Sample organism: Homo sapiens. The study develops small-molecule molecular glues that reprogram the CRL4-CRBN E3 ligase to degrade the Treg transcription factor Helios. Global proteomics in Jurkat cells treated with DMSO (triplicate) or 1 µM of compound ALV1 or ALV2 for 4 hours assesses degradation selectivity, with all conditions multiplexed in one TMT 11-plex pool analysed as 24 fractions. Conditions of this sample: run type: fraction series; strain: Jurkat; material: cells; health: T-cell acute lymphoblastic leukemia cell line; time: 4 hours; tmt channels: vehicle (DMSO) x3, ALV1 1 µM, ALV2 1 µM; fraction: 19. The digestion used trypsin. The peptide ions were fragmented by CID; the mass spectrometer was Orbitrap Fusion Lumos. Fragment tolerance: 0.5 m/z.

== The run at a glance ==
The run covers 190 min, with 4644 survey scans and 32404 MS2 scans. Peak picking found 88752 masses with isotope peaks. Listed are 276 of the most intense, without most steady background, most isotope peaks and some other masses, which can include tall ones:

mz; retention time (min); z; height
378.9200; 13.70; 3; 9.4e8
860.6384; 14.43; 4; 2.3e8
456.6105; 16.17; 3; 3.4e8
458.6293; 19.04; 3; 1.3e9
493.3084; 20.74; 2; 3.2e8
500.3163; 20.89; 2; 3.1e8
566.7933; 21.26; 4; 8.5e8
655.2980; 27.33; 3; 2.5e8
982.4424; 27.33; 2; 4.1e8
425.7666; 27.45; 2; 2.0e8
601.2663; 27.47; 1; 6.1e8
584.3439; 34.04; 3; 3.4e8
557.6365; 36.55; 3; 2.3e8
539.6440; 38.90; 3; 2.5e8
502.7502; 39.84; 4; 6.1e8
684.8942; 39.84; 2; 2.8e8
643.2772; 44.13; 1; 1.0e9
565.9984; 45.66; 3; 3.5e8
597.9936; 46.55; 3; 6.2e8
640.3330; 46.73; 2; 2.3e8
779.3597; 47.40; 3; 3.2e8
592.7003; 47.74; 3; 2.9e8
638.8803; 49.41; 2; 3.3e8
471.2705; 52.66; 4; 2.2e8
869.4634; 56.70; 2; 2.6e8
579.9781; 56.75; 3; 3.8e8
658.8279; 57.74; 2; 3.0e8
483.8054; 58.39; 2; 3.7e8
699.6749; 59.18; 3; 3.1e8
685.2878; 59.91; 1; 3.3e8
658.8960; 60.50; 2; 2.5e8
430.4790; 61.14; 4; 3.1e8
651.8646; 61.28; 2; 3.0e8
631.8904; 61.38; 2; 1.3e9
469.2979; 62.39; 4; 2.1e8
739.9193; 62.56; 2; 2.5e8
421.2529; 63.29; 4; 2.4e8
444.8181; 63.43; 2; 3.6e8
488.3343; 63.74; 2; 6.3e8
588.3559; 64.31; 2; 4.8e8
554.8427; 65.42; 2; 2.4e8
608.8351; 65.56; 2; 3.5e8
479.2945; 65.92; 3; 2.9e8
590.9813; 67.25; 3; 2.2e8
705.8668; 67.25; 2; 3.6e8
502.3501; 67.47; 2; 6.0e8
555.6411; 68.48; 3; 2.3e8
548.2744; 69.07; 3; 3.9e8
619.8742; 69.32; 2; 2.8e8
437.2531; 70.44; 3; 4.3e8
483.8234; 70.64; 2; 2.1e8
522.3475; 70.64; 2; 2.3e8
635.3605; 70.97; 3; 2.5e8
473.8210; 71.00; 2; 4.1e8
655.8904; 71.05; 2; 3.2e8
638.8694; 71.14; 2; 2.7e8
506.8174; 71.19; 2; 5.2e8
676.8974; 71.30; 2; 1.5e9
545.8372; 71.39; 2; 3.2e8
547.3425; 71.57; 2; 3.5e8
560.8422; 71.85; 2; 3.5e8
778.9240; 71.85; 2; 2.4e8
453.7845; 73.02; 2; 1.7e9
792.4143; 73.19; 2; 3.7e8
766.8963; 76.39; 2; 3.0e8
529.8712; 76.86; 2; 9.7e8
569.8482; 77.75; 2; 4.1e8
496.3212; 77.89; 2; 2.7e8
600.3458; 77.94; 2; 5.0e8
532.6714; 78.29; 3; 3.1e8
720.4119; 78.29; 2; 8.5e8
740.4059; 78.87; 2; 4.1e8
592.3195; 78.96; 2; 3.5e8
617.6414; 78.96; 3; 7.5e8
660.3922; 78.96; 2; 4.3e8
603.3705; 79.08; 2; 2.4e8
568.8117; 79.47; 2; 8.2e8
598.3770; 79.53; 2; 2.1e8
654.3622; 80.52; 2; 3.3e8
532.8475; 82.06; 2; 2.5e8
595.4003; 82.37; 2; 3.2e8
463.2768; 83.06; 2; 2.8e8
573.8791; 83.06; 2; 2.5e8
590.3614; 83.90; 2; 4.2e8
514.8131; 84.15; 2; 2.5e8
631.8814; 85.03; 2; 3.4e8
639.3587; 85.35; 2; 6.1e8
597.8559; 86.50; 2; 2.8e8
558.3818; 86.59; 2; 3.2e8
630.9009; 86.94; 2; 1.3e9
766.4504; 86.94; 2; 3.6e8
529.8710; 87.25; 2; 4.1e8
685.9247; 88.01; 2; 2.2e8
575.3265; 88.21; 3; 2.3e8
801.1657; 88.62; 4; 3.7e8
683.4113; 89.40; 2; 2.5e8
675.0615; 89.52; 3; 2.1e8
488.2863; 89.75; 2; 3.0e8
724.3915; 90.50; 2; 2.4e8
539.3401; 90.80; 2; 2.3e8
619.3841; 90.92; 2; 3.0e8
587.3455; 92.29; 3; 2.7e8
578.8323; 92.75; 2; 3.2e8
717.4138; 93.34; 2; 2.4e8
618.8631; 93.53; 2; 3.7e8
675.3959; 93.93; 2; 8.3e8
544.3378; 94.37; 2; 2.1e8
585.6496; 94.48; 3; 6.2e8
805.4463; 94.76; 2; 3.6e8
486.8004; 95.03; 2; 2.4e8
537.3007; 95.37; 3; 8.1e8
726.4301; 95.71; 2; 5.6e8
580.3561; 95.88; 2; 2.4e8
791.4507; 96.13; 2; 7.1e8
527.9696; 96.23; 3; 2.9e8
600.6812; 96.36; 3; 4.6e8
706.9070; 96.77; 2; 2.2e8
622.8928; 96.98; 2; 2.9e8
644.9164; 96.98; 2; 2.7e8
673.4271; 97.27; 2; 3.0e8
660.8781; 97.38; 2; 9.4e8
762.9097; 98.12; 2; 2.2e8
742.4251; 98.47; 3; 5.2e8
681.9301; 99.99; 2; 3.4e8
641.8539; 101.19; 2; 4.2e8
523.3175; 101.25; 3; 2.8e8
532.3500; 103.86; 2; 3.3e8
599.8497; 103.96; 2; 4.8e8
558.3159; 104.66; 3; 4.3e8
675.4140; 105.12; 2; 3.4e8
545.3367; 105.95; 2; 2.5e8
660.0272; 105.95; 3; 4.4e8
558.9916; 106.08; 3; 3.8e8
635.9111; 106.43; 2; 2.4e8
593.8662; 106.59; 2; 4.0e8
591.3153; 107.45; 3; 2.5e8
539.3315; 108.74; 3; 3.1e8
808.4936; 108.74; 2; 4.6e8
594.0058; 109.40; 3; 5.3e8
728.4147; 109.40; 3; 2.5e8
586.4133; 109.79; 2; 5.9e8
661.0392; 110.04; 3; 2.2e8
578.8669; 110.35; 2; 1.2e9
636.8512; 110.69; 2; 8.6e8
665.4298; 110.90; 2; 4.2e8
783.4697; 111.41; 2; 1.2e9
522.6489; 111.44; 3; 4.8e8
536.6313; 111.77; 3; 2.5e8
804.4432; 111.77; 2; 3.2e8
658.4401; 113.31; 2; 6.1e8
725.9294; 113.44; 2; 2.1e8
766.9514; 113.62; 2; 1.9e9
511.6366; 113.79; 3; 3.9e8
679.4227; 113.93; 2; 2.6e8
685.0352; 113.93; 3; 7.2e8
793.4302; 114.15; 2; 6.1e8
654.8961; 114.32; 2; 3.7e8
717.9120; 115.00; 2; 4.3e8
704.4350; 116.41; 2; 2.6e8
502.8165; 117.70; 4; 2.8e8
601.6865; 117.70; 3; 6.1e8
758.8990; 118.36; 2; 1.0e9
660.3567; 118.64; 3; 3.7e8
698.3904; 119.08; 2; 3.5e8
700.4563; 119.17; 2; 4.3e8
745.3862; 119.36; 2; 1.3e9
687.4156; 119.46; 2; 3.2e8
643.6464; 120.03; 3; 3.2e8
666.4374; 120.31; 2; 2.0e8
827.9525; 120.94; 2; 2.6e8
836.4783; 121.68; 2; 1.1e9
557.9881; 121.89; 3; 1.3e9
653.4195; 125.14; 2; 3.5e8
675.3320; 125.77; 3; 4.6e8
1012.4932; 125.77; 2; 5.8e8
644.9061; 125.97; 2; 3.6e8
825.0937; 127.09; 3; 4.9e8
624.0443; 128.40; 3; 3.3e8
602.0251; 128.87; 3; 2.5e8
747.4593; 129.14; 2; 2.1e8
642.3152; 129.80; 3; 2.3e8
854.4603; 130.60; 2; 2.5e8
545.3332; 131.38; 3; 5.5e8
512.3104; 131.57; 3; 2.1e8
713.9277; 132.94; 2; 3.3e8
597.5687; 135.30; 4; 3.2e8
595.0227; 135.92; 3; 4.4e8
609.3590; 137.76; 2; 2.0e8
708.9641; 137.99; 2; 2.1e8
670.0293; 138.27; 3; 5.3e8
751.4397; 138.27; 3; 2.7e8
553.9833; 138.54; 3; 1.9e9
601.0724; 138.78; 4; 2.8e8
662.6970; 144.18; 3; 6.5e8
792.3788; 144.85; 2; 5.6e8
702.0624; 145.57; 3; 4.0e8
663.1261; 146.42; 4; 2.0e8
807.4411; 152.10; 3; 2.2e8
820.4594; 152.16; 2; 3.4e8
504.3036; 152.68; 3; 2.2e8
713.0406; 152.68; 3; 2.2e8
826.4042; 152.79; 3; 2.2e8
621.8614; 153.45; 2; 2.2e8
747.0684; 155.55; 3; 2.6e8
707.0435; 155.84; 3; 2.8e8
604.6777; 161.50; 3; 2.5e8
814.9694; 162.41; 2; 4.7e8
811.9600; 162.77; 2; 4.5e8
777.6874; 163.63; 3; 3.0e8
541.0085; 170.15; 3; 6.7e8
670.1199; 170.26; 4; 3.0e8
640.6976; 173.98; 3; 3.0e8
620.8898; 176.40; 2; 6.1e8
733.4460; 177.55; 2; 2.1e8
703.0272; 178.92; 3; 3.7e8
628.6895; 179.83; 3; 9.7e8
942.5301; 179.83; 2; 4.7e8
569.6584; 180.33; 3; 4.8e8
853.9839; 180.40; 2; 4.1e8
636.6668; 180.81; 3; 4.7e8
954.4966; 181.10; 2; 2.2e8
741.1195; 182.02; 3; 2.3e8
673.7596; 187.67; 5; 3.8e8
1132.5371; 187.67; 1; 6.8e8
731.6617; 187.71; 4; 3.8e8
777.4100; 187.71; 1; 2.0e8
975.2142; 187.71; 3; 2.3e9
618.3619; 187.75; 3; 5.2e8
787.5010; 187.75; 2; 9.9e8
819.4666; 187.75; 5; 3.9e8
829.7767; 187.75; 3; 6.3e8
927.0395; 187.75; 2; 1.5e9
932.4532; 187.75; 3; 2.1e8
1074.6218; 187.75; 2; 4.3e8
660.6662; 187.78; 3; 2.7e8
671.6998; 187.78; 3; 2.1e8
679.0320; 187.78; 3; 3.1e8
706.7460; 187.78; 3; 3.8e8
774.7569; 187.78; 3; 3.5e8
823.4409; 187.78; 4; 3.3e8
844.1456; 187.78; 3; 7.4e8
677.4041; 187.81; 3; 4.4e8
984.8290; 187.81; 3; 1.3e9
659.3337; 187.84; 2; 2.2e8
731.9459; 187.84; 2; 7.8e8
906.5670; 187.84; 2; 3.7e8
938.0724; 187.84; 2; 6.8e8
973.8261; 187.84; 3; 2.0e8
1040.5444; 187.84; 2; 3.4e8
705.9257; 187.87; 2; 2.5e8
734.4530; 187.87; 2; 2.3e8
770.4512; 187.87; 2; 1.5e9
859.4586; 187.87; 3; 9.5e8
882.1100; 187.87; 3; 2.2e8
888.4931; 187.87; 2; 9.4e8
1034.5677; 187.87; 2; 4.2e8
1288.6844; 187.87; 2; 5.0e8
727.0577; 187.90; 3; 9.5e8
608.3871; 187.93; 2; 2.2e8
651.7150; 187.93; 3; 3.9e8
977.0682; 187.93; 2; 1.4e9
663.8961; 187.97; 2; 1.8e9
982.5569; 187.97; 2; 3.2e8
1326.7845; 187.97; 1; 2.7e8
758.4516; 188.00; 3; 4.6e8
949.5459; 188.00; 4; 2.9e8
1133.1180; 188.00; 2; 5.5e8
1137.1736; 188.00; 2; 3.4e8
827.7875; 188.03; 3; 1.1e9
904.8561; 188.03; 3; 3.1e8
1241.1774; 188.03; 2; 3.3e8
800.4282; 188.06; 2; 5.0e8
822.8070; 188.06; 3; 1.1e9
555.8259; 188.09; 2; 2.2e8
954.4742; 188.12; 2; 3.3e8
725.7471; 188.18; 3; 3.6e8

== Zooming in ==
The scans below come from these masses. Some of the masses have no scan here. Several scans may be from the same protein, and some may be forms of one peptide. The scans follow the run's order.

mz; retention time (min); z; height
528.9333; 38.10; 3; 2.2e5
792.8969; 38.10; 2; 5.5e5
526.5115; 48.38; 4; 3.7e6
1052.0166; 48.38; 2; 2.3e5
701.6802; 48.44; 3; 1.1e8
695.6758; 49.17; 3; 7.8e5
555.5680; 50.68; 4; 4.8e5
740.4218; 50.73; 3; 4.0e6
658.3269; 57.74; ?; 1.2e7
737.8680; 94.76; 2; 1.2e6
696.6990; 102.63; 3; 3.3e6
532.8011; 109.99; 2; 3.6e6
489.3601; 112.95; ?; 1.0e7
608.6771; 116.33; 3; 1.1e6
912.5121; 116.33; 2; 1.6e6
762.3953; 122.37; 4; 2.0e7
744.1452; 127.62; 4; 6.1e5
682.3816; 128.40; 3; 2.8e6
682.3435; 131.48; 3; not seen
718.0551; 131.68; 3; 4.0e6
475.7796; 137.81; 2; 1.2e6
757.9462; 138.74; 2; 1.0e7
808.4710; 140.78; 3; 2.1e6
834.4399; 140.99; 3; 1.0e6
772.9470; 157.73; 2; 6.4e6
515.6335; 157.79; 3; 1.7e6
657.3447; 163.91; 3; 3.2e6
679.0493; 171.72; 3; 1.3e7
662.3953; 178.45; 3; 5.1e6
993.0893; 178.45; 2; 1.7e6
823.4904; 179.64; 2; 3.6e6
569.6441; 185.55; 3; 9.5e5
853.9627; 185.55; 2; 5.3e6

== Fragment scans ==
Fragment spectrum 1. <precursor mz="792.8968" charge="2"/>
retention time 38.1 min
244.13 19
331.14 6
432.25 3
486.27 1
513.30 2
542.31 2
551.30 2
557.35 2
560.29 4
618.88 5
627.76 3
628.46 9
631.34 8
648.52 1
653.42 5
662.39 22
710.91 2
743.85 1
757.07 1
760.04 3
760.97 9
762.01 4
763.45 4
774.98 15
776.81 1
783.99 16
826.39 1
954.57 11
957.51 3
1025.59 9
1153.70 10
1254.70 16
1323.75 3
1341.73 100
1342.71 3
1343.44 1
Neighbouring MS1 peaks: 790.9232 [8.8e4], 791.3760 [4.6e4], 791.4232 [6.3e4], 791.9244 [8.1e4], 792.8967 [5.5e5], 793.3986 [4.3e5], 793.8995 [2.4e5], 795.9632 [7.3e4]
Fragment ions:
y2 244.13
y3 331.14
y4 432.25
y5 560.29
y6 631.34
y8 957.51
b3 557.35
b4 628.46
b6 954.57
b7 1025.59
b8 1153.70
b9 1254.70
b10 1341.73
y5-H2O 542.31
b10-H2O 1323.75
a5 763.45
precursor-H2O²⁺ 783.99
b10 iso1 1342.71
Putative peptide: [TMT6plex]-QQAAYYAQTSPQ
Reliability: 99%
Alternative assignments: none close
Protein: Far upstream element-binding protein 1 (FUBP1, Q96AE4)

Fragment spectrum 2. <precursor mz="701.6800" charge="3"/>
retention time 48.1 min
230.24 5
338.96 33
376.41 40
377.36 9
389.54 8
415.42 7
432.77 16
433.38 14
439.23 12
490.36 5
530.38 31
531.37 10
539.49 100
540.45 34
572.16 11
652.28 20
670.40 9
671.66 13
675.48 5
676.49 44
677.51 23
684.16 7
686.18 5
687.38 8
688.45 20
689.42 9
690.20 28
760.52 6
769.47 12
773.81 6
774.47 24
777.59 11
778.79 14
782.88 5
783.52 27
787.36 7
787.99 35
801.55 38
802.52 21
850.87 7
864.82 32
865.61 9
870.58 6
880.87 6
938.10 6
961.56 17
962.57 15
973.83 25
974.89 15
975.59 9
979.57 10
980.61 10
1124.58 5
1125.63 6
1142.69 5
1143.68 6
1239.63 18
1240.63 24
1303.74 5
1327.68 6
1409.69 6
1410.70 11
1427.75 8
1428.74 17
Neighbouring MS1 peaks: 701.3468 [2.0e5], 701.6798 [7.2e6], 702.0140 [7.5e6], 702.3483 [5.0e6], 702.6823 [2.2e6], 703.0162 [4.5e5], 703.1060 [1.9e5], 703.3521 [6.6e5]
Fragment ions:
y1 376.41
y2 539.49
y3 676.49
y3²⁺ 338.96
y4 777.59
y4²⁺ 389.54
y5²⁺ 432.77
y6 979.57
y6²⁺ 490.36
y7 1142.69
y7²⁺ 572.16
y8²⁺ 652.28
y11²⁺ 787.36
b2 415.42
b3 530.38
b5 688.45
b6 801.55
b7 961.56
b8 1124.58
b9 1239.63
b11 1427.75
b12²⁺ 782.88
b13²⁺ 864.82
y4-NH3 760.52
y7-NH3 1125.63
b5-H2O 670.40
b11-H2O 1409.69
b11-NH3 1410.70
y1 iso1 377.36
b3 iso1 531.37
y2 iso1 540.45
y3 iso1 677.51
b5 iso1 689.42
b6 iso1 802.52
Putative peptide: [TMT6plex]-NADGTIC[Carbamidomethyl]YDSTHYK[TMT6plex]
Reliability: 99%
Alternative assignments: none close
Protein: Aldo-keto reductase family 1 member A1 (AKR1A1, P14550)

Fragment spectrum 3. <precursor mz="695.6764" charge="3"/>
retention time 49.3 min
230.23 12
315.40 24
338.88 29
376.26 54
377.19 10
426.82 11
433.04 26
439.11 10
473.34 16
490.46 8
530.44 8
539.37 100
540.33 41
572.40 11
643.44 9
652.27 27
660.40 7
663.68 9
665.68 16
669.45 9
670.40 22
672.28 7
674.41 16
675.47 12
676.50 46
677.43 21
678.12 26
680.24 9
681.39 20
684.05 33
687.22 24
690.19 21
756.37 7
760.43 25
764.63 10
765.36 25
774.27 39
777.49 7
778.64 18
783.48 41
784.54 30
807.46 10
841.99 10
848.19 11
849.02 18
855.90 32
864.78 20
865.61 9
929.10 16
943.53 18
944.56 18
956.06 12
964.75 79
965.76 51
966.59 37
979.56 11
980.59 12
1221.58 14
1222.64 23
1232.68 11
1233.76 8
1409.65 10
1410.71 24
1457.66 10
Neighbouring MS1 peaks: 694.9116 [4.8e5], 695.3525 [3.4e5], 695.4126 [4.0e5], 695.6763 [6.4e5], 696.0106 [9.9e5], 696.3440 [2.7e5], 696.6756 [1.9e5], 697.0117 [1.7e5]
Compared with scan 2, the neutral mass is about 18.01 Da lighter. Shared peaks include scan 2's y1, y2, y3, y3²⁺, y4, y5²⁺, y6 and y6²⁺. Shifted by that mass: that scan's b5 to 670.40, b6 to 783.48, b7 to 943.53, b9 to 1221.58, b11 to 1409.65.
Fragment ions:
y1 376.26
y2 539.37
y3 676.50
y3²⁺ 338.88
y4 777.49
y5²⁺ 433.04
y6 979.56
y6²⁺ 490.46
y11²⁺ 778.64
b3 530.44
b5 670.40
b6 783.48
b7 943.53
b9 1221.58
b11 1409.65
b12²⁺ 774.27
y4-NH3 760.43
y8²⁺ or b5-H2O 652.27
y1 iso1 377.19
y2 iso1 540.33
y3 iso1 677.43
Putative peptide: [TMT6plex]-NADGT[Dehydrated]IC[Carbamidomethyl]YDSTHYK[TMT6plex]
Reliability: 85%
Alternative assignments: anything else - 15%
Protein: Aldo-keto reductase family 1 member A1 (AKR1A1, P14550)

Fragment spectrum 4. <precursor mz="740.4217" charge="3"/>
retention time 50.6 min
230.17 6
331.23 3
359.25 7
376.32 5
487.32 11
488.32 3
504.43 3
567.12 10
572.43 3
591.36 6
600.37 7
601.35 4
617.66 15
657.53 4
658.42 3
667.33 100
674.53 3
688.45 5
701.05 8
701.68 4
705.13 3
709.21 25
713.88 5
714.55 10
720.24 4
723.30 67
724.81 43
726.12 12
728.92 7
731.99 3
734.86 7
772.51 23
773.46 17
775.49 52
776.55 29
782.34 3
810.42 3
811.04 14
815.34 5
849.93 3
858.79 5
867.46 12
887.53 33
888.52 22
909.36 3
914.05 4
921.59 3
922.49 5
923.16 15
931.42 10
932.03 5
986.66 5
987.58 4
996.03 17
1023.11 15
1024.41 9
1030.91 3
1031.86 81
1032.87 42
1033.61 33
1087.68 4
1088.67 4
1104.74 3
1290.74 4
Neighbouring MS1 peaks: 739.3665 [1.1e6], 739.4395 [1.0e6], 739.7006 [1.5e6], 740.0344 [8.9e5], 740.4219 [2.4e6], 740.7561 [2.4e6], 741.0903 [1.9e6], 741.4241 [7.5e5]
Fragment ions:
y1 376.32
y2 504.43
y3 591.36
y5 775.49
y6²⁺ 567.12
y7²⁺ 617.66
y8²⁺ 667.33
y9²⁺ 724.81
y11²⁺ 810.42
y12²⁺ 867.46
y13²⁺ 931.42
b1 359.25
b2 487.32
b3 600.37
b4 657.53
b5 772.51
b6 887.53
b7 986.66
b8 1087.68
b9²⁺ 723.30
a1 331.23
a3 572.43
b2 iso1 488.32
b3 iso1 601.35
y5 iso1 776.55
b6 iso1 888.52
b7 iso1 987.58
Putative peptide: [TMT6plex]-EQLGDDVTK[TMT6plex]PSSQK[TMT6plex]
Reliability: 99%
Alternative assignments: none close
Protein: Diacylglycerol kinase eta (DGKH, Q86XP1)

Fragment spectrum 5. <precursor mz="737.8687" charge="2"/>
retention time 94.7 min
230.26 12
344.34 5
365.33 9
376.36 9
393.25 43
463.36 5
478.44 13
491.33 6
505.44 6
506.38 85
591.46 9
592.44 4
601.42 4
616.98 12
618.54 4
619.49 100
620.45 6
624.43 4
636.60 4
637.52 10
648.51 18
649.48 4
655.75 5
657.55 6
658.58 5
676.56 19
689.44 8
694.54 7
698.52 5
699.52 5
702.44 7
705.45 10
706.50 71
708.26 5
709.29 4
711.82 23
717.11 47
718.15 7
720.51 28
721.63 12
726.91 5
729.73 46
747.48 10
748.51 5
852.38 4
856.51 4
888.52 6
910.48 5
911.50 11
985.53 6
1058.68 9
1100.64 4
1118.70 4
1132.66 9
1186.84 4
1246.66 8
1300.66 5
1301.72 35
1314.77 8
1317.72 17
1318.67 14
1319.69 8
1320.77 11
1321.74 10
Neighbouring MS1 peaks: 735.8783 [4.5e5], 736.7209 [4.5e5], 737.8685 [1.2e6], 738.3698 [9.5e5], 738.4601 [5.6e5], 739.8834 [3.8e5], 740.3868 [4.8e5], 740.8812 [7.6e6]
Fragment ions:
y6 856.51
b1 344.34
b2 491.33
b3 619.49
b4 747.48
b5 910.48
b8 1300.66
b3-H2O 601.42
a2 463.36
a3 591.46
precursor-NH3²⁺ 729.73
b3 iso1 620.45
b4 iso1 748.51
Putative peptide: [TMT6plex]-NFQQYFQDR
Reliability: 95%
Alternative assignments: none close
Protein: Lipase maturation factor 1 (LMF1, Q96S06)

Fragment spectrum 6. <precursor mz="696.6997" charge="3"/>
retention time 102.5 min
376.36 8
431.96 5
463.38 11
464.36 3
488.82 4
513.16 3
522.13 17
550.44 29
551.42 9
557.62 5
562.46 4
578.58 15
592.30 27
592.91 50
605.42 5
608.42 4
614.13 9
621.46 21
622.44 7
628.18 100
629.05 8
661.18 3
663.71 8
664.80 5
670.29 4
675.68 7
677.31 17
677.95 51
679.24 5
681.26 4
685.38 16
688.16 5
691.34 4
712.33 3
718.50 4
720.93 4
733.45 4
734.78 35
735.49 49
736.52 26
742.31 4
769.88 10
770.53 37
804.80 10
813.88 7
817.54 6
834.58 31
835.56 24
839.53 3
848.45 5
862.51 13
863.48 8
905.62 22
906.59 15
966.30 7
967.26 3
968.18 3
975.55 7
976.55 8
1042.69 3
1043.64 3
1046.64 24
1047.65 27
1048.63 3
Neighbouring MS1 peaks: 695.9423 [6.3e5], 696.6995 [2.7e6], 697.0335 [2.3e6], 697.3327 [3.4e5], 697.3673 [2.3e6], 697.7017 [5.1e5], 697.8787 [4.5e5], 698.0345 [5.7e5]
Fragment ions:
y1 376.36
y2 463.38
y3 550.44
y4 621.46
y5 735.49
y6 834.58
y7 905.62
y8 1042.69
y8²⁺ 522.13
y9²⁺ 557.62
y10²⁺ 614.13
b4 733.45
b5 862.51
b6 975.55
b7 1046.64
b8²⁺ 592.30
b9²⁺ 628.18
b10²⁺ 677.31
b11²⁺ 734.78
b12²⁺ 769.88
y5-NH3 718.50
y6-NH3 817.54
y2 iso1 464.36
y3 iso1 551.42
y4 iso1 622.44
y5 iso1 736.52
y7 iso1 906.59
Putative peptide: [TMT6plex]-DMEQELAHAVNASSK[TMT6plex]
Reliability: 99%
Alternative assignments: none close
Protein: Diacylglycerol kinase delta (DGKD, Q16760)

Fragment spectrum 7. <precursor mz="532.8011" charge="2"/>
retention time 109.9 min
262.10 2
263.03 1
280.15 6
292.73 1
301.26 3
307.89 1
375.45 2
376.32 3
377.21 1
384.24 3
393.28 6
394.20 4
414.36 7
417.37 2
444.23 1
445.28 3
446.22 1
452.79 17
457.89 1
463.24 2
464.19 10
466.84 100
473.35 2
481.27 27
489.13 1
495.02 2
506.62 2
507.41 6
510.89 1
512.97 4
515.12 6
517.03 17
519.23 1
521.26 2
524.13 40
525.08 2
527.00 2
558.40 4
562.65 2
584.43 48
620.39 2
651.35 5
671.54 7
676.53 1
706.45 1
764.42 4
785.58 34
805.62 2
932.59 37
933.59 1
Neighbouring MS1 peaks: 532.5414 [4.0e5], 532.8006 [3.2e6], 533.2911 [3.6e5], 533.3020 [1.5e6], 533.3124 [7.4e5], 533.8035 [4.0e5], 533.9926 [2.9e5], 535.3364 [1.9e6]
Fragment ions:
y2 280.15
y3 394.20
y4 481.27
y6 651.35
y7 764.42
b1 301.26
b2 414.36
b4 584.43
b5 671.54
b6 785.58
b7 932.59
y4-H2O 463.24
y4-NH3 464.19
precursor-H2O²⁺ 524.13
b7 iso1 933.59
Putative peptide: [TMT6plex]-ALGLSNFN
Reliability: 65%
Alternative assignments: [TMT6plex]-AIGISNFN - 35%
I/L variants: identical fragment masses.
Protein: Aldo-keto reductase family 1 member A1 (AKR1A1, P14550) (or a close relative)

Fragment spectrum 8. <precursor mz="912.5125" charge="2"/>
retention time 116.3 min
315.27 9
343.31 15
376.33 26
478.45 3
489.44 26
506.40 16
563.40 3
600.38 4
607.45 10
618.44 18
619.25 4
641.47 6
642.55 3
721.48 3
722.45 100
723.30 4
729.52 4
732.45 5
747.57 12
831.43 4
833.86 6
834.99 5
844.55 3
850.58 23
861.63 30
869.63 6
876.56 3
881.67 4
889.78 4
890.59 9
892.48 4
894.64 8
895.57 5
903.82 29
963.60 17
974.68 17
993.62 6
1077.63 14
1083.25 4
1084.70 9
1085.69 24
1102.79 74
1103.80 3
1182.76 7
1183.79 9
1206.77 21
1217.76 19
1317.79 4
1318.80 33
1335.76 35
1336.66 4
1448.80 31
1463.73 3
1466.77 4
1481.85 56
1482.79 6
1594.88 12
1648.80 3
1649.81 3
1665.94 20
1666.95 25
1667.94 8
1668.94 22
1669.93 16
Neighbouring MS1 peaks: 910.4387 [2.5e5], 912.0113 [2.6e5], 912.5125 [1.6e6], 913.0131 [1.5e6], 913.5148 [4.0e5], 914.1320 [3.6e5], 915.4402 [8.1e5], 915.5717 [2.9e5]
Fragment ions:
y1 376.33
y2 489.44
y3 618.44
y4 747.57
y5 861.63
y6 974.68
y7 1102.79
y8 1217.76
y9 1318.80
y10 1481.85
b1 343.31
b2 506.40
b3 607.45
b4 722.45
b5 850.58
b6 963.60
b7 1077.63
b8 1206.77
b9 1335.76
b10 1448.80
y4-H2O 729.52
y5-NH3 844.55
y7-H2O 1084.70
y7-NH3 1085.69
y10-H2O²⁺ 732.45
b9-H2O 1317.79
a1 315.27
a2 478.45
precursor-H2O²⁺ 903.82
y3 iso1 619.25
b4 iso1 723.30
y7 iso1 1103.80
b9 iso1 1336.66
y10 iso1 1482.79
Putative peptide: [TMT6plex]-IYTDQLNEEIK[TMT6plex]
Reliability: 99%
Alternative assignments: none close
Protein: GTPase IMAP family member 7 (GIMAP7, Q8NHV1)

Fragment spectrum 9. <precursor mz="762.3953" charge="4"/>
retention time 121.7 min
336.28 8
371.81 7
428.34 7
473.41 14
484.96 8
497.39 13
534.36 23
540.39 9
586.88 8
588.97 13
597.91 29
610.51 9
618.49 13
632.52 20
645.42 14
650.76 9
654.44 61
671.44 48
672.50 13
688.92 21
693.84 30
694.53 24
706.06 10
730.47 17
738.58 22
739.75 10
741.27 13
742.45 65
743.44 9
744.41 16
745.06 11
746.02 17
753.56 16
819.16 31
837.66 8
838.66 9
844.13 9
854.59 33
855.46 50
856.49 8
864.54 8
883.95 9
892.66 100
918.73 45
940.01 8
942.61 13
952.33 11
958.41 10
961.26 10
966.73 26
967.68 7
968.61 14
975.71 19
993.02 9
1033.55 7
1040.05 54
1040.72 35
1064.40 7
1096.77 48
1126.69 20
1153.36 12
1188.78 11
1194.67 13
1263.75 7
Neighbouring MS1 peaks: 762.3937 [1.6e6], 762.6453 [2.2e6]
Fragment ions:
y4 534.36
y5 671.44
y5²⁺ 336.28
y6 742.45
y6²⁺ 371.81
y7 855.46
y7²⁺ 428.34
y8 968.61
y8²⁺ 484.96
y12²⁺ 706.06
y14²⁺ 844.13
y15²⁺ 892.66
y16²⁺ 961.26
b3 497.39
b4 610.51
b5 738.58
b6 837.66
b8 1126.69
b9 1263.75
b9²⁺ 632.52
b12²⁺ 819.16
b13²⁺ 854.59
b14²⁺ 918.73
b15²⁺ 975.71
b16²⁺ 1040.05
b17²⁺ 1096.77
b18²⁺ 1153.36
b19²⁺ 1188.78
y10-NH3 1194.67
b7 or b15-H2O²⁺ 966.73
y5 iso1 672.50
b5 iso1 739.75
y6 iso1 743.44
y7 iso1 856.49
Putative peptide: [TMT6plex]-PAVLQVEC[Carbamidomethyl]HPYLAQNELIAHC[Carbamidomethyl]QAR
Reliability: 99%
Alternative assignments: none close
Protein: Aldo-keto reductase family 1 member A1 (AKR1A1, P14550)

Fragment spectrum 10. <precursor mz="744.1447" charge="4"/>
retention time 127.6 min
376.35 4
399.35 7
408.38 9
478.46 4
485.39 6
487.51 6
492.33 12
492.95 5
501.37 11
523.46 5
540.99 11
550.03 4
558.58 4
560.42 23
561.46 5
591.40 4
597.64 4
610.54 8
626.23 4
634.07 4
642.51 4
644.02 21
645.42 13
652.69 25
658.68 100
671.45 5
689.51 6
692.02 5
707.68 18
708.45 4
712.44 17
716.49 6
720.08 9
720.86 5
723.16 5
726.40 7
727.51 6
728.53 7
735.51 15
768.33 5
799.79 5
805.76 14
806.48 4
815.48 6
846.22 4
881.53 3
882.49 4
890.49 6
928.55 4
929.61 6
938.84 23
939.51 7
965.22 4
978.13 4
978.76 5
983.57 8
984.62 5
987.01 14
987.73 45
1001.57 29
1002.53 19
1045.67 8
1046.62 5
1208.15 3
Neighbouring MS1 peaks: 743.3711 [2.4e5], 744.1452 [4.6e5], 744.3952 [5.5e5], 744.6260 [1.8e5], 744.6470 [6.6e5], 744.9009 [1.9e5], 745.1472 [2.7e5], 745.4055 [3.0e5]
Fragment ions:
y1 376.35
y3 560.42
y4 689.51
y8 1045.67
y16²⁺ 938.84
y17²⁺ 987.01
y17³⁺ 658.68
b3 591.40
b4 728.53
b5 815.48
b5²⁺ 408.38
b6 1001.57
b6²⁺ 501.37
b13²⁺ 846.22
b15²⁺ 965.22
b15³⁺ 644.02
b20³⁺ 805.76
y4-H2O 671.45
b6-H2O 983.57
y3 iso1 561.46
b6-H2O iso1 984.62
b6 iso1 1002.53
y8 iso1 1046.62
Putative peptide: [TMT6plex]-EMTHSWPPPLTAIHTPSTAEPSK[TMT6plex]
Reliability: 99%
Alternative assignments: none close
Protein: AF4/FMR2 family member 1 (AFF1, P51825)

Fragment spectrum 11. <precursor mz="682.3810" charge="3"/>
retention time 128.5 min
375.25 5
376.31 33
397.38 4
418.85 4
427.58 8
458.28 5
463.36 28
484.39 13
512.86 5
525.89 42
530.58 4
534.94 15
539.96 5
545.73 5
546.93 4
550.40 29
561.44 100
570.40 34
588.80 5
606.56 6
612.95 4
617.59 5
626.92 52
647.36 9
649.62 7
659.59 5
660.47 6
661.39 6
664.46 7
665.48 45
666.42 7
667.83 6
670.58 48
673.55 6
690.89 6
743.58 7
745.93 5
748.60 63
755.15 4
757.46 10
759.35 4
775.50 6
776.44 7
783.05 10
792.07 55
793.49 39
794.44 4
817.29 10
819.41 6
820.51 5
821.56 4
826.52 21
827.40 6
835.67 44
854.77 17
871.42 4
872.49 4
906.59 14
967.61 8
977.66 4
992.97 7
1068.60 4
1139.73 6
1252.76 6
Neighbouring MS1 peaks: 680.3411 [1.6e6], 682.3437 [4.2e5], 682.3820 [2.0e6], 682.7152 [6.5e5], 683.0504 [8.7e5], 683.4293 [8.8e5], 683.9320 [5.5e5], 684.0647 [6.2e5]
Fragment ions:
y1 376.31
y2 463.36
y3 550.40
y4 665.48
y5 793.49
y5²⁺ 397.38
y6 906.59
y7 977.66
y8²⁺ 539.96
b7 967.61
b7²⁺ 484.39
b8 1068.60
b8²⁺ 534.94
b9 1139.73
b9²⁺ 570.40
b10 1252.76
b10²⁺ 626.92
b11²⁺ 690.89
b12²⁺ 748.60
b13²⁺ 792.07
b14²⁺ 835.67
y4-H2O 647.36
y5-H2O 775.50
y5-NH3 776.44
b8-H2O²⁺ 525.89
b9-H2O²⁺ 561.44
b13-H2O²⁺ 783.05
a6 or b14-H2O²⁺ 826.52
y4 iso1 666.42
y5 iso1 794.44
Putative peptide: [TMT6plex]-HSVDSVLTALQDSSK[TMT6plex]
Reliability: 99%
Alternative assignments: none close
Protein: BEN domain-containing protein 3 (BEND3, Q5T5X7)

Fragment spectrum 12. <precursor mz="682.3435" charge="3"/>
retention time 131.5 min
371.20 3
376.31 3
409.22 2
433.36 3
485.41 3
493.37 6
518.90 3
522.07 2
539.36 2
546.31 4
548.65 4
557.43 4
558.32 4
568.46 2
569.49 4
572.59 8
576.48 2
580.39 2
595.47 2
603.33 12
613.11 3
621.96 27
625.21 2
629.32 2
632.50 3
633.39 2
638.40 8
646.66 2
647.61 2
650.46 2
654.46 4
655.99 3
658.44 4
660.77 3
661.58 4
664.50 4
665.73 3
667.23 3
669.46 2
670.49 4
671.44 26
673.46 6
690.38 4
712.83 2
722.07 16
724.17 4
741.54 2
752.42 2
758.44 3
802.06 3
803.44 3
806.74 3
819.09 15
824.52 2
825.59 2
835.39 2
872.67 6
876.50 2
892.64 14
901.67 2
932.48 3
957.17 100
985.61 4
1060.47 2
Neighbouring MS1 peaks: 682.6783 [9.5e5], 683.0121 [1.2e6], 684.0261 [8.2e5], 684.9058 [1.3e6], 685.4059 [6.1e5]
Fragment ions:
y3 409.22
y4 546.31
y5 603.33
y6 690.38
y7 803.44
y8 932.48
y9 1060.47
b3 485.41
b6 758.44
b9 985.61
b11²⁺ 621.96
b13²⁺ 722.07
b15²⁺ 819.09
b16²⁺ 892.64
b17²⁺ 957.17
Putative peptide: [TMT6plex]-LAASGEGGLQELSGHFEN
Reliability: 99%
Alternative assignments: none close
Protein: Drebrin (DBN1, Q16643)

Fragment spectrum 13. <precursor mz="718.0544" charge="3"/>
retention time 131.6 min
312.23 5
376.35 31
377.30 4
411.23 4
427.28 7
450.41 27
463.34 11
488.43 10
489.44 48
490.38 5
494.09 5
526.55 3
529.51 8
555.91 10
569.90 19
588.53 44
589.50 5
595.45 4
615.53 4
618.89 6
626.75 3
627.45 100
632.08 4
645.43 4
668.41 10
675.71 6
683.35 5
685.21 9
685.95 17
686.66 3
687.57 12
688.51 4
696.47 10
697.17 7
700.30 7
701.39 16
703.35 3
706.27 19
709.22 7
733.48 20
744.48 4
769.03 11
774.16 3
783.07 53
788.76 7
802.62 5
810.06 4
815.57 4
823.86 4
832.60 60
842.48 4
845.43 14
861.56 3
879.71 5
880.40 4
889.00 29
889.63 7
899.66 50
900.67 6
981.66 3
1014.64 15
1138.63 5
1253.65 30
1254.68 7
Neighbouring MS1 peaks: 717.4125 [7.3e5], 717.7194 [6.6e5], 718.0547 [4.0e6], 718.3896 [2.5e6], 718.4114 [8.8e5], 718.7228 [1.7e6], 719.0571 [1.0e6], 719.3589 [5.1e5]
Fragment ions:
y1 376.35
y2 489.44
y3 588.53
y4 687.57
y5 802.62
y6 899.66
y6²⁺ 450.41
y7 1014.64
b3 615.53
b5 861.56
b6²⁺ 488.43
b7 1138.63
b7²⁺ 569.90
b8 1253.65
b8²⁺ 627.45
b10²⁺ 733.48
b11²⁺ 783.07
b12²⁺ 832.60
b13²⁺ 889.00
b4-H2O 696.47
y1 iso1 377.30
y2 iso1 490.38
y4 iso1 688.51
y6 iso1 900.67
b8 iso1 1254.68
Putative peptide: [TMT6plex]-HFTVM[Oxidation]NYDPDVVLK[TMT6plex]
Reliability: 99%
Alternative assignments: none close
Protein: Tubulin--tyrosine ligase-like protein 12 (TTLL12, Q14166)

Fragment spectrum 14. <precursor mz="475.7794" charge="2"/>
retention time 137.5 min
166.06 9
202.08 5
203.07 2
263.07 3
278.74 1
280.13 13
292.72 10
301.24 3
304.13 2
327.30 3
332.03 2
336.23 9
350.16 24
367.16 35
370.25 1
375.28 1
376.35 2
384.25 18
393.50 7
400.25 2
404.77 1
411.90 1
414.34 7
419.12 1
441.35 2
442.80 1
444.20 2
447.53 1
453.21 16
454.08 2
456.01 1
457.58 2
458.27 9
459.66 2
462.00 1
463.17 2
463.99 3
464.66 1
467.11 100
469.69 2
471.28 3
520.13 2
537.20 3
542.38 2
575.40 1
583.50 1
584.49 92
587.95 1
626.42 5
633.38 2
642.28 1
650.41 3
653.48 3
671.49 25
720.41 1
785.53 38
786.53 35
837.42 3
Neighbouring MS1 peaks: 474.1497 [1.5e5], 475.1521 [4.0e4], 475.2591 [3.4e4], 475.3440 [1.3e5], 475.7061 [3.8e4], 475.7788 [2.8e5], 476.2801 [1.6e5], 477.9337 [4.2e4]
Fragment ions:
y1 166.06
y2 280.13
y3 367.16
y5 537.20
y6 650.41
b1 301.24
b2 414.34
b3 471.28
b4 584.49
b5 671.49
b6 785.53
y2-NH3 263.07
y3-NH3 350.16
y4-NH3 463.17
y6-NH3 633.38
b3-H2O 453.21
b5-H2O 653.48
precursor-H2O²⁺ 467.11
b3-H2O iso1 454.08
Putative peptide: [TMT6plex]-ALGLSNF
Reliability: 65%
Alternative assignments: [TMT6plex]-AIGISNF - 35%
I/L variants: identical fragment masses.
Protein: Aldo-keto reductase family 1 member A1 (AKR1A1, P14550) (or a close relative)

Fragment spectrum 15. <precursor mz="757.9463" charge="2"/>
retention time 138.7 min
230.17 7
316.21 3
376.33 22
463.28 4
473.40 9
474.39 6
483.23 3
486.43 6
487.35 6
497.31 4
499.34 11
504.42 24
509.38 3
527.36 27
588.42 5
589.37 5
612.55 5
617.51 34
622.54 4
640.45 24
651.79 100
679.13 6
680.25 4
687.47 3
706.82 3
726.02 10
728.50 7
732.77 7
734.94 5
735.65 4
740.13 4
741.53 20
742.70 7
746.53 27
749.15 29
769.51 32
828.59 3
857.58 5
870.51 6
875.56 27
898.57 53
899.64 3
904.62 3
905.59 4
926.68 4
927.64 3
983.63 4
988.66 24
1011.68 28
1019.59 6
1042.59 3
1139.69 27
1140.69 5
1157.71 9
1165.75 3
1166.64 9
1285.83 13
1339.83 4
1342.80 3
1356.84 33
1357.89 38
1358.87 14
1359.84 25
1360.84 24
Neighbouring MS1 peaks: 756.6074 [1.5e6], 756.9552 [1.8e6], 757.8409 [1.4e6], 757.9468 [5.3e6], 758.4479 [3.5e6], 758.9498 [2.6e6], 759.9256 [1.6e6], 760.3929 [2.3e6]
Fragment ions:
y1 376.33
y3 589.37
b3 483.23
b4 612.55
b7 926.68
b8 983.63
b9 1139.69
precursor-H2O²⁺ 749.15
b9 iso1 1140.69
Putative peptide: [TMT6plex]-PGVEAGWGRK[TMT6plex]
Reliability: 25%
Alternative assignments: [TMT6plex]-EEEGGPVLVK[TMT6plex] - 20%; anything else - 55%
Another sequence also explains some of the peaks.

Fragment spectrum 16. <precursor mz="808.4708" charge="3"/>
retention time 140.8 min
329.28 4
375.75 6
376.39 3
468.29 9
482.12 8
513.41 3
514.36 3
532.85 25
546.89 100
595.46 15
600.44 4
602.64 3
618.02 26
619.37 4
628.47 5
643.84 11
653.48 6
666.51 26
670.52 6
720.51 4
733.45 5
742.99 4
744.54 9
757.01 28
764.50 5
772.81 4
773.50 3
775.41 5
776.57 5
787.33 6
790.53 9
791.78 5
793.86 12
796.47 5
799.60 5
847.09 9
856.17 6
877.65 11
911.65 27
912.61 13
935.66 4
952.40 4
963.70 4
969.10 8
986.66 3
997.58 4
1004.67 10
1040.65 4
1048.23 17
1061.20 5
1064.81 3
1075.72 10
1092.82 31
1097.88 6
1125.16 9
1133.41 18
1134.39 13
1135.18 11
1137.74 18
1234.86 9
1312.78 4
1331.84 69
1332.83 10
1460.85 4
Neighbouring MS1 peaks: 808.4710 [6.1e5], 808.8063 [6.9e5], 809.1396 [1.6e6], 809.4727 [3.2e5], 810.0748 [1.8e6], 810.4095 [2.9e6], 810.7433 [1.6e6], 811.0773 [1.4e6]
Fragment ions:
y5 600.44
y8 911.65
y9 1040.65
y10 1137.74
y11 1234.86
y11²⁺ 618.02
y12 1331.84
y12²⁺ 666.51
y13 1460.85
y16²⁺ 877.65
y19²⁺ 1048.23
b1 329.28
b3 514.36
b4 670.52
b7 963.70
b8 1092.82
b8²⁺ 546.89
b9²⁺ 595.46
b10²⁺ 643.84
b12²⁺ 757.01
b14²⁺ 856.17
b16²⁺ 969.10
b17²⁺ 1004.67
b18²⁺ 1061.20
b19²⁺ 1125.16
b4-NH3 653.48
b8-NH3 1075.72
b14-H2O²⁺ 847.09
a7 935.66
y12 iso1 1332.83
Putative peptide: [TMT6plex]-VGQRPPVEPPPEPTLLALQR
Reliability: 99%
Alternative assignments: none close
Protein: Histone deacetylase 7 (HDAC7, Q8WUI4)

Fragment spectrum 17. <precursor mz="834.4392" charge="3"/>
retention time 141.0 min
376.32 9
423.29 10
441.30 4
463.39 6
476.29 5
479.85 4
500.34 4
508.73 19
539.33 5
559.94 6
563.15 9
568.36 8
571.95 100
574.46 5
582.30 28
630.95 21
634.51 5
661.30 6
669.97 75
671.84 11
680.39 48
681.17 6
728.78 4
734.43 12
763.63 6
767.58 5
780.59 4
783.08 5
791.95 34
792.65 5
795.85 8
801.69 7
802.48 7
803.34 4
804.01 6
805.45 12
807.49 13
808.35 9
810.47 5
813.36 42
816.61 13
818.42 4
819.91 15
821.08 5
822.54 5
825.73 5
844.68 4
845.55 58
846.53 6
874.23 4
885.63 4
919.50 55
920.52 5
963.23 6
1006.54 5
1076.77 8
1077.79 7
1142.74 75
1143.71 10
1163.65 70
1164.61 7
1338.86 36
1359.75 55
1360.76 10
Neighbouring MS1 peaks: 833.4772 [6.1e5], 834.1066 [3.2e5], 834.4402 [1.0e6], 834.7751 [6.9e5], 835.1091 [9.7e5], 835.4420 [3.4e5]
Fragment ions:
y1 376.32
y2 463.39
y4 634.51
y6 845.55
y6²⁺ 423.29
y7²⁺ 479.85
y9 1142.74
y9²⁺ 571.95
y11 1338.86
y11²⁺ 669.97
y13²⁺ 791.95
b6 734.43
b7 805.45
b8 919.50
b9²⁺ 508.73
b10 1163.65
b10²⁺ 582.30
b11²⁺ 630.95
b12 1359.75
b12²⁺ 680.39
b18²⁺ 963.23
b4-H2O 500.34
b15-H2O²⁺ 819.91
y6 iso1 846.53
b8 iso1 920.52
y9 iso1 1143.71
b10 iso1 1164.61
b12 iso1 1360.76
Putative peptide: [TMT6plex]-GSSGDTANPFPVPSLPNGNSK[TMT6plex]
Reliability: 99%
Alternative assignments: none close
Protein: AF4/FMR2 family member 1 (AFF1, P51825)

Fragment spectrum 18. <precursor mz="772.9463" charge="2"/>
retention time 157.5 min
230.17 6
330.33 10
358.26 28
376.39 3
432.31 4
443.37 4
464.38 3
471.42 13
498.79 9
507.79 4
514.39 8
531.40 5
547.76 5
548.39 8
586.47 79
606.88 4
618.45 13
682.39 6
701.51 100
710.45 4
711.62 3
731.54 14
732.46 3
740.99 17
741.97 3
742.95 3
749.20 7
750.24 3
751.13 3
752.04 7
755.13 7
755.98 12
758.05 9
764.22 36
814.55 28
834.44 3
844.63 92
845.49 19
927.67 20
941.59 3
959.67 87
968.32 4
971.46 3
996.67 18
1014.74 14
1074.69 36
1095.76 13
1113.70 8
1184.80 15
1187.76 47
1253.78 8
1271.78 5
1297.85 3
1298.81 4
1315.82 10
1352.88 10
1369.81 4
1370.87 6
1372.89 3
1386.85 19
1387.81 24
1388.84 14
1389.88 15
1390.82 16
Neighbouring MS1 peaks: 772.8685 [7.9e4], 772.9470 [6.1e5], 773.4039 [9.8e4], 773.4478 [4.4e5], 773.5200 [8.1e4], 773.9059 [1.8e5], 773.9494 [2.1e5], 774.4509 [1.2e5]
Fragment ions:
y4 432.31
y5 531.40
y6 618.45
y7 731.54
y8 844.63
y9 959.67
y10 1074.69
y11 1187.76
b1 358.26
b2 471.42
b3 586.47
b4 701.51
b5 814.55
b6 927.67
b7 1014.74
b8 1113.70
b9 1184.80
b10 1271.78
b11 1370.87
y5-NH3 514.39
y9-H2O 941.59
b7-H2O 996.67
b8-H2O 1095.76
b10-H2O 1253.78
b11-H2O 1352.88
a1 330.33
a2 443.37
precursor-H2O²⁺ 764.22
y7 iso1 732.46
y8 iso1 845.49
Putative peptide: [TMT6plex]-QIDDILSVASVR
Reliability: 99%
Alternative assignments: none close
Protein: Aldo-keto reductase family 1 member A1 (AKR1A1, P14550)

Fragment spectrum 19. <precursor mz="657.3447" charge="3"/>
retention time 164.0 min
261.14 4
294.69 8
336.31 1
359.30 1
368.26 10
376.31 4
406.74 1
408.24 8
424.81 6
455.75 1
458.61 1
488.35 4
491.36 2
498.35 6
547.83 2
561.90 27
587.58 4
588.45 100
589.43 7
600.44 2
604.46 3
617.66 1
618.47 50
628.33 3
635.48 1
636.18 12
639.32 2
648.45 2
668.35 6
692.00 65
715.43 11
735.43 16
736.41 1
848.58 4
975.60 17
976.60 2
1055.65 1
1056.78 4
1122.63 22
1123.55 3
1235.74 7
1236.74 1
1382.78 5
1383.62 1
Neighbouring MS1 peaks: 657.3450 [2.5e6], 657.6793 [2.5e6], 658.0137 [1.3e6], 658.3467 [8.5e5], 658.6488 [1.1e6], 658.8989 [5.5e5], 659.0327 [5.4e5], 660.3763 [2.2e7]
Fragment ions:
y1 376.31
y2 491.36
y3 588.45
y3²⁺ 294.69
y4 735.43
y4²⁺ 368.26
y5 848.58
y5²⁺ 424.81
y6²⁺ 498.35
y8²⁺ 628.33
b3 600.44
b4 715.43
b6 975.60
b6²⁺ 488.35
b7 1122.63
b7²⁺ 561.90
b8 1235.74
b8²⁺ 618.47
b9 1382.78
b9²⁺ 692.00
y3 iso1 589.43
y4 iso1 736.41
b6 iso1 976.60
b7 iso1 1123.55
b8 iso1 1236.74
b9 iso1 1383.62
Putative peptide: [TMT6plex]-C[Carbamidomethyl]PLDPYFIM[Oxidation]PDK[TMT6plex]
Reliability: 99%
Alternative assignments: none close
Protein: DNA replication licensing factor MCM5 (MCM5, P33992)

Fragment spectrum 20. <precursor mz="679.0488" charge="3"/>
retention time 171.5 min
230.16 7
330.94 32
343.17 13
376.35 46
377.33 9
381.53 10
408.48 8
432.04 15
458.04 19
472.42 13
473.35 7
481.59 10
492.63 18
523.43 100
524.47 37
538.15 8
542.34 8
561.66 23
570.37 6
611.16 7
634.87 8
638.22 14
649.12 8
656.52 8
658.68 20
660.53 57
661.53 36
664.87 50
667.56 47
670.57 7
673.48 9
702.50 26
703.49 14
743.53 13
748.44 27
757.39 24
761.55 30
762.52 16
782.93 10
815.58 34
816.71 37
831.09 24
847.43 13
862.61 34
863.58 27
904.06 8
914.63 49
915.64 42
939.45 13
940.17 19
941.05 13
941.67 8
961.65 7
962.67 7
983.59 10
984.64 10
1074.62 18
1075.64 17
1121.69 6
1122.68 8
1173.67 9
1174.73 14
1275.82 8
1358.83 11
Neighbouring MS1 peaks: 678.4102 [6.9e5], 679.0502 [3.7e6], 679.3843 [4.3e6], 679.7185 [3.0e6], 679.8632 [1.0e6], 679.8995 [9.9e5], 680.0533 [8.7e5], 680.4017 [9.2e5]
Fragment ions:
y1 376.35
y2 523.43
y3 660.53
y3²⁺ 330.94
y4 761.55
y4²⁺ 381.53
y5 862.61
y5²⁺ 432.04
y6 961.65
y6²⁺ 481.59
y7 1121.69
y7²⁺ 561.66
y8²⁺ 611.16
y9²⁺ 667.56
y12²⁺ 847.43
b2 472.42
b4 702.50
b5 815.58
b5²⁺ 408.48
b6 914.63
b6²⁺ 458.04
b7 1074.62
b7²⁺ 538.15
b8 1173.67
b9²⁺ 638.22
b11²⁺ 757.39
y4-H2O 743.53
y9-H2O²⁺ 658.68
precursor-H2O³⁺ 673.48
y1 iso1 377.33
y2 iso1 524.47
b4 iso1 703.49
y4 iso1 762.52
Putative peptide: [TMT6plex]-IETELVC[Carbamidomethyl]VTTHFK[TMT6plex]
Reliability: 99%
Alternative assignments: none close
Protein: Checkpoint protein HUS1 (HUS1, O60921)

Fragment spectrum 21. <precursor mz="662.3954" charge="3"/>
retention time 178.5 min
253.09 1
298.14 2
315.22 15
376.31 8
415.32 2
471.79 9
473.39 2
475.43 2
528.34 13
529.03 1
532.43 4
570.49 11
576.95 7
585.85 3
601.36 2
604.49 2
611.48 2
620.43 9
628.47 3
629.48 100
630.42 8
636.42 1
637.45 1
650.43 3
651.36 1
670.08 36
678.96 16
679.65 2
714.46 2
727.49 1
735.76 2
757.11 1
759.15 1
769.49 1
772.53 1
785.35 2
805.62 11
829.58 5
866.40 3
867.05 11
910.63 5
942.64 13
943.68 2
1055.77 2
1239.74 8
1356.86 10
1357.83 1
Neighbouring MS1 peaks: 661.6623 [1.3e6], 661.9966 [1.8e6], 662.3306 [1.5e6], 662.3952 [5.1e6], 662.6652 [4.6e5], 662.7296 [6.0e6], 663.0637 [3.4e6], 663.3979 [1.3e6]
Fragment ions:
y1 376.31
y2 475.43
y3 532.43
y4 629.48
y4²⁺ 315.22
b3 570.49
b5 772.53
b6 829.58
b7 942.64
b7²⁺ 471.79
b8 1055.77
b8²⁺ 528.34
b9²⁺ 585.85
b11 1356.86
b11²⁺ 678.96
b9-H2O²⁺ 576.95
b10-H2O 1239.74
b10-H2O²⁺ 620.43
b11-H2O²⁺ 670.08
b14²⁺ or y14-H2O²⁺ 805.62
y4 iso1 630.42
b7 iso1 943.68
b11 iso1 1357.83
Putative peptide: [TMT6plex]-QLVSDGLLDSVPGVK[TMT6plex]
Reliability: 99%
Alternative assignments: none close
Protein: BEN domain-containing protein 3 (BEND3, Q5T5X7)

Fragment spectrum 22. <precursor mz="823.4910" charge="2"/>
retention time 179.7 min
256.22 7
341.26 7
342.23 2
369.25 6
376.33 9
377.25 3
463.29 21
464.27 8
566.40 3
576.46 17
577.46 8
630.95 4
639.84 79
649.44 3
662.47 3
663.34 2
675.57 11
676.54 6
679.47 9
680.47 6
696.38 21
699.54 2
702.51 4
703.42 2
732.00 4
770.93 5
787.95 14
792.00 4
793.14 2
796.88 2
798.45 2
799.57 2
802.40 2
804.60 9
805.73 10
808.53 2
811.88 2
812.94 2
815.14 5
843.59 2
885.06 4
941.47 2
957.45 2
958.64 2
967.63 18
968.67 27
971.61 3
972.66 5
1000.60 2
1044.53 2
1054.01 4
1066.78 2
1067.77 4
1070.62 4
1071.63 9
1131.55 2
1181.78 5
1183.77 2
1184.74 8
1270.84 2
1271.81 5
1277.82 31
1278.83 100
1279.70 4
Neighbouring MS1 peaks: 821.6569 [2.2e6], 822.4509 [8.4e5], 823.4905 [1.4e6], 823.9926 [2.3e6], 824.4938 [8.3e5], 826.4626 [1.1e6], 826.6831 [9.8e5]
Fragment ions:
y1 376.33
y2 463.29
y3 576.46
y4 675.57
y5 804.60
y6 967.63
y9 1277.82
y9²⁺ 639.84
y10²⁺ 696.38
b3 256.22
b4 369.25
b7 679.47
b9 971.61
b10 1070.62
b11 1183.77
b12 1270.84
b7-NH3 662.47
a4 341.26
y1 iso1 377.25
y2 iso1 464.27
y3 iso1 577.46
Putative peptide: LAALPNVYEVISK[TMT6plex]
Reliability: 99%
Alternative assignments: none close
Protein: DNA replication licensing factor MCM5 (MCM5, P33992)

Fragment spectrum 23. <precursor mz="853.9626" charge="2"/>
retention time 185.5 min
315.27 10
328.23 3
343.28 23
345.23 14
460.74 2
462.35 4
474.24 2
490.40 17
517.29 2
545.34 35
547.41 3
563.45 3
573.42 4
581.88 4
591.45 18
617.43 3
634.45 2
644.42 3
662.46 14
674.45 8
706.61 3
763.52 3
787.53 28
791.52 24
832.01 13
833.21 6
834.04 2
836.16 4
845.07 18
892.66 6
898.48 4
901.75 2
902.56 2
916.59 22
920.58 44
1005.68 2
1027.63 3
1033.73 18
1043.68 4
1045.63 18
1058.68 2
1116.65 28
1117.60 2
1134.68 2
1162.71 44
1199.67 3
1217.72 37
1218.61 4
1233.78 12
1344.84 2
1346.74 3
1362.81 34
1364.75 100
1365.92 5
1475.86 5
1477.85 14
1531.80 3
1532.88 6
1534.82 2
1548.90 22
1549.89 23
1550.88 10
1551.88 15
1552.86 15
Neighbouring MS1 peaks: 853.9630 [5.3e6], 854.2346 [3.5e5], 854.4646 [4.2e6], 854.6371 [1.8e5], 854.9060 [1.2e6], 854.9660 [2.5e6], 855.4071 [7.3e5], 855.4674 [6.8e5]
Fragment ions:
y3 345.23
y4 474.24
y5 545.34
y6 674.45
y7 787.53
y8 916.59
y9 1045.63
y10 1116.65
y11 1217.72
y12 1364.75
b1 343.28
b2 490.40
b3 591.45
b4 662.46
b5 791.52
b6 920.58
b7 1033.73
b8 1162.71
b9 1233.78
b10 1362.81
b11 1475.86
b12 1532.88
y3-NH3 328.23
y8-H2O 898.48
y9-H2O 1027.63
y11-H2O 1199.67
y12-H2O 1346.74
b3-H2O 573.42
b4-H2O 644.42
b6-H2O 902.56
b10-H2O 1344.84
a1 315.27
a2 462.35
a3 563.45
a4 634.45
a5 763.52
a6 892.66
a7 1005.68
a8 1134.68
precursor-H2O²⁺ 845.07
y10 iso1 1117.60
y11 iso1 1218.61
y12 iso1 1365.92
Putative peptide: [TMT6plex]-IFTAEELEAEIGR
Reliability: 99%
Alternative assignments: none close
Protein: Heat shock 70 kDa protein 13 (HSPA13, P48723)

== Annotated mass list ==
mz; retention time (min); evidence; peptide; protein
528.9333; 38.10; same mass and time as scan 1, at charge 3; [TMT6plex]-QQAAYYAQTSPQ; FUBP1
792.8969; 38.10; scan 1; [TMT6plex]-QQAAYYAQTSPQ; FUBP1
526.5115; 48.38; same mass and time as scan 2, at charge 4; [TMT6plex]-NADGTIC[Carbamidomethyl]YDSTHYK[TMT6plex]; AKR1A1
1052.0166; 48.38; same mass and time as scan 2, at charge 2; [TMT6plex]-NADGTIC[Carbamidomethyl]YDSTHYK[TMT6plex]; AKR1A1
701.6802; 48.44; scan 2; [TMT6plex]-NADGTIC[Carbamidomethyl]YDSTHYK[TMT6plex]; AKR1A1
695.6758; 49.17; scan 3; [TMT6plex]-NADGT[Dehydrated]IC[Carbamidomethyl]YDSTHYK[TMT6plex]; AKR1A1
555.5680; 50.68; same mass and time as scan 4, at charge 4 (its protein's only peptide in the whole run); [TMT6plex]-EQLGDDVTK[TMT6plex]PSSQK[TMT6plex]; DGKH (rests on one peptide)
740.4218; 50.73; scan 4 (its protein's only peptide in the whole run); [TMT6plex]-EQLGDDVTK[TMT6plex]PSSQK[TMT6plex]; DGKH (rests on one peptide)
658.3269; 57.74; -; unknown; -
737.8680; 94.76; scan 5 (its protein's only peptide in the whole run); [TMT6plex]-NFQQYFQDR; LMF1 (rests on one peptide)
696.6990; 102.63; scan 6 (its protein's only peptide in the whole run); [TMT6plex]-DMEQELAHAVNASSK[TMT6plex]; DGKD (rests on one peptide)
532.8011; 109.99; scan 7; [TMT6plex]-ALGLSNFN (I or L uncertain); AKR1A1 (or a close relative)
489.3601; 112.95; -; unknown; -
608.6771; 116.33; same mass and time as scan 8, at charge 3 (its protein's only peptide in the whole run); [TMT6plex]-IYTDQLNEEIK[TMT6plex]; GIMAP7 (rests on one peptide)
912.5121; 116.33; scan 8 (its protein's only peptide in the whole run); [TMT6plex]-IYTDQLNEEIK[TMT6plex]; GIMAP7 (rests on one peptide)
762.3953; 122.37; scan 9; [TMT6plex]-PAVLQVEC[Carbamidomethyl]HPYLAQNELIAHC[Carbamidomethyl]QAR; AKR1A1
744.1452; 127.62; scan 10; [TMT6plex]-EMTHSWPPPLTAIHTPSTAEPSK[TMT6plex]; AFF1
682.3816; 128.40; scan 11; [TMT6plex]-HSVDSVLTALQDSSK[TMT6plex]; BEND3
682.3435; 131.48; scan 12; [TMT6plex]-LAASGEGGLQELSGHFEN; DBN1
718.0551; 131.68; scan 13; [TMT6plex]-HFTVM[Oxidation]NYDPDVVLK[TMT6plex]; TTLL12
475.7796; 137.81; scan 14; [TMT6plex]-ALGLSNF (I or L uncertain); AKR1A1 (or a close relative)
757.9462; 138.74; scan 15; [TMT6plex]-PGVEAGWGRK[TMT6plex] (only a guess); -
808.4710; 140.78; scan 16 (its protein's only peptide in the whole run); [TMT6plex]-VGQRPPVEPPPEPTLLALQR; HDAC7 (rests on one peptide)
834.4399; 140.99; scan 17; [TMT6plex]-GSSGDTANPFPVPSLPNGNSK[TMT6plex]; AFF1
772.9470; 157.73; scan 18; [TMT6plex]-QIDDILSVASVR; AKR1A1
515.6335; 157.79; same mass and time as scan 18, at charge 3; [TMT6plex]-QIDDILSVASVR; AKR1A1
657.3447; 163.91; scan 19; [TMT6plex]-C[Carbamidomethyl]PLDPYFIM[Oxidation]PDK[TMT6plex]; MCM5
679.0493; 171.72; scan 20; [TMT6plex]-IETELVC[Carbamidomethyl]VTTHFK[TMT6plex]; HUS1
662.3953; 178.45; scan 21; [TMT6plex]-QLVSDGLLDSVPGVK[TMT6plex]; BEND3
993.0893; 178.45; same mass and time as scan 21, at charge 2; [TMT6plex]-QLVSDGLLDSVPGVK[TMT6plex]; BEND3
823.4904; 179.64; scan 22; LAALPNVYEVISK[TMT6plex]; MCM5
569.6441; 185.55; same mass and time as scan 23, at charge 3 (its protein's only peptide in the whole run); [TMT6plex]-IFTAEELEAEIGR; HSPA13 (rests on one peptide)
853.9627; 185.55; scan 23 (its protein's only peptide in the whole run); [TMT6plex]-IFTAEELEAEIGR; HSPA13 (rests on one peptide)

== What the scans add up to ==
- Scans 2, 3, 7, 9, 14 and 18: 5 peptides of Aldo-keto reductase family 1 member A1 (AKR1A1, P14550). These scans cover residues 128-141, 158-165 and 168-203 of its 325 residues. 2 of the peptides could also come from a close relative.
- Scans 10 and 17: 2 peptides of AF4/FMR2 family member 1 (AFF1, P51825). These scans cover residues 362-384 and 931-951 of its 1210 residues.
- Scans 11 and 21: 2 peptides of BEN domain-containing protein 3 (BEND3, Q5T5X7). These scans cover residues 42-56 and 59-73 of its 828 residues.
- Scans 19 and 22: 2 peptides of DNA replication licensing factor MCM5 (MCM5, P33992). These scans cover residues 207-218 and 325-337 of its 734 residues.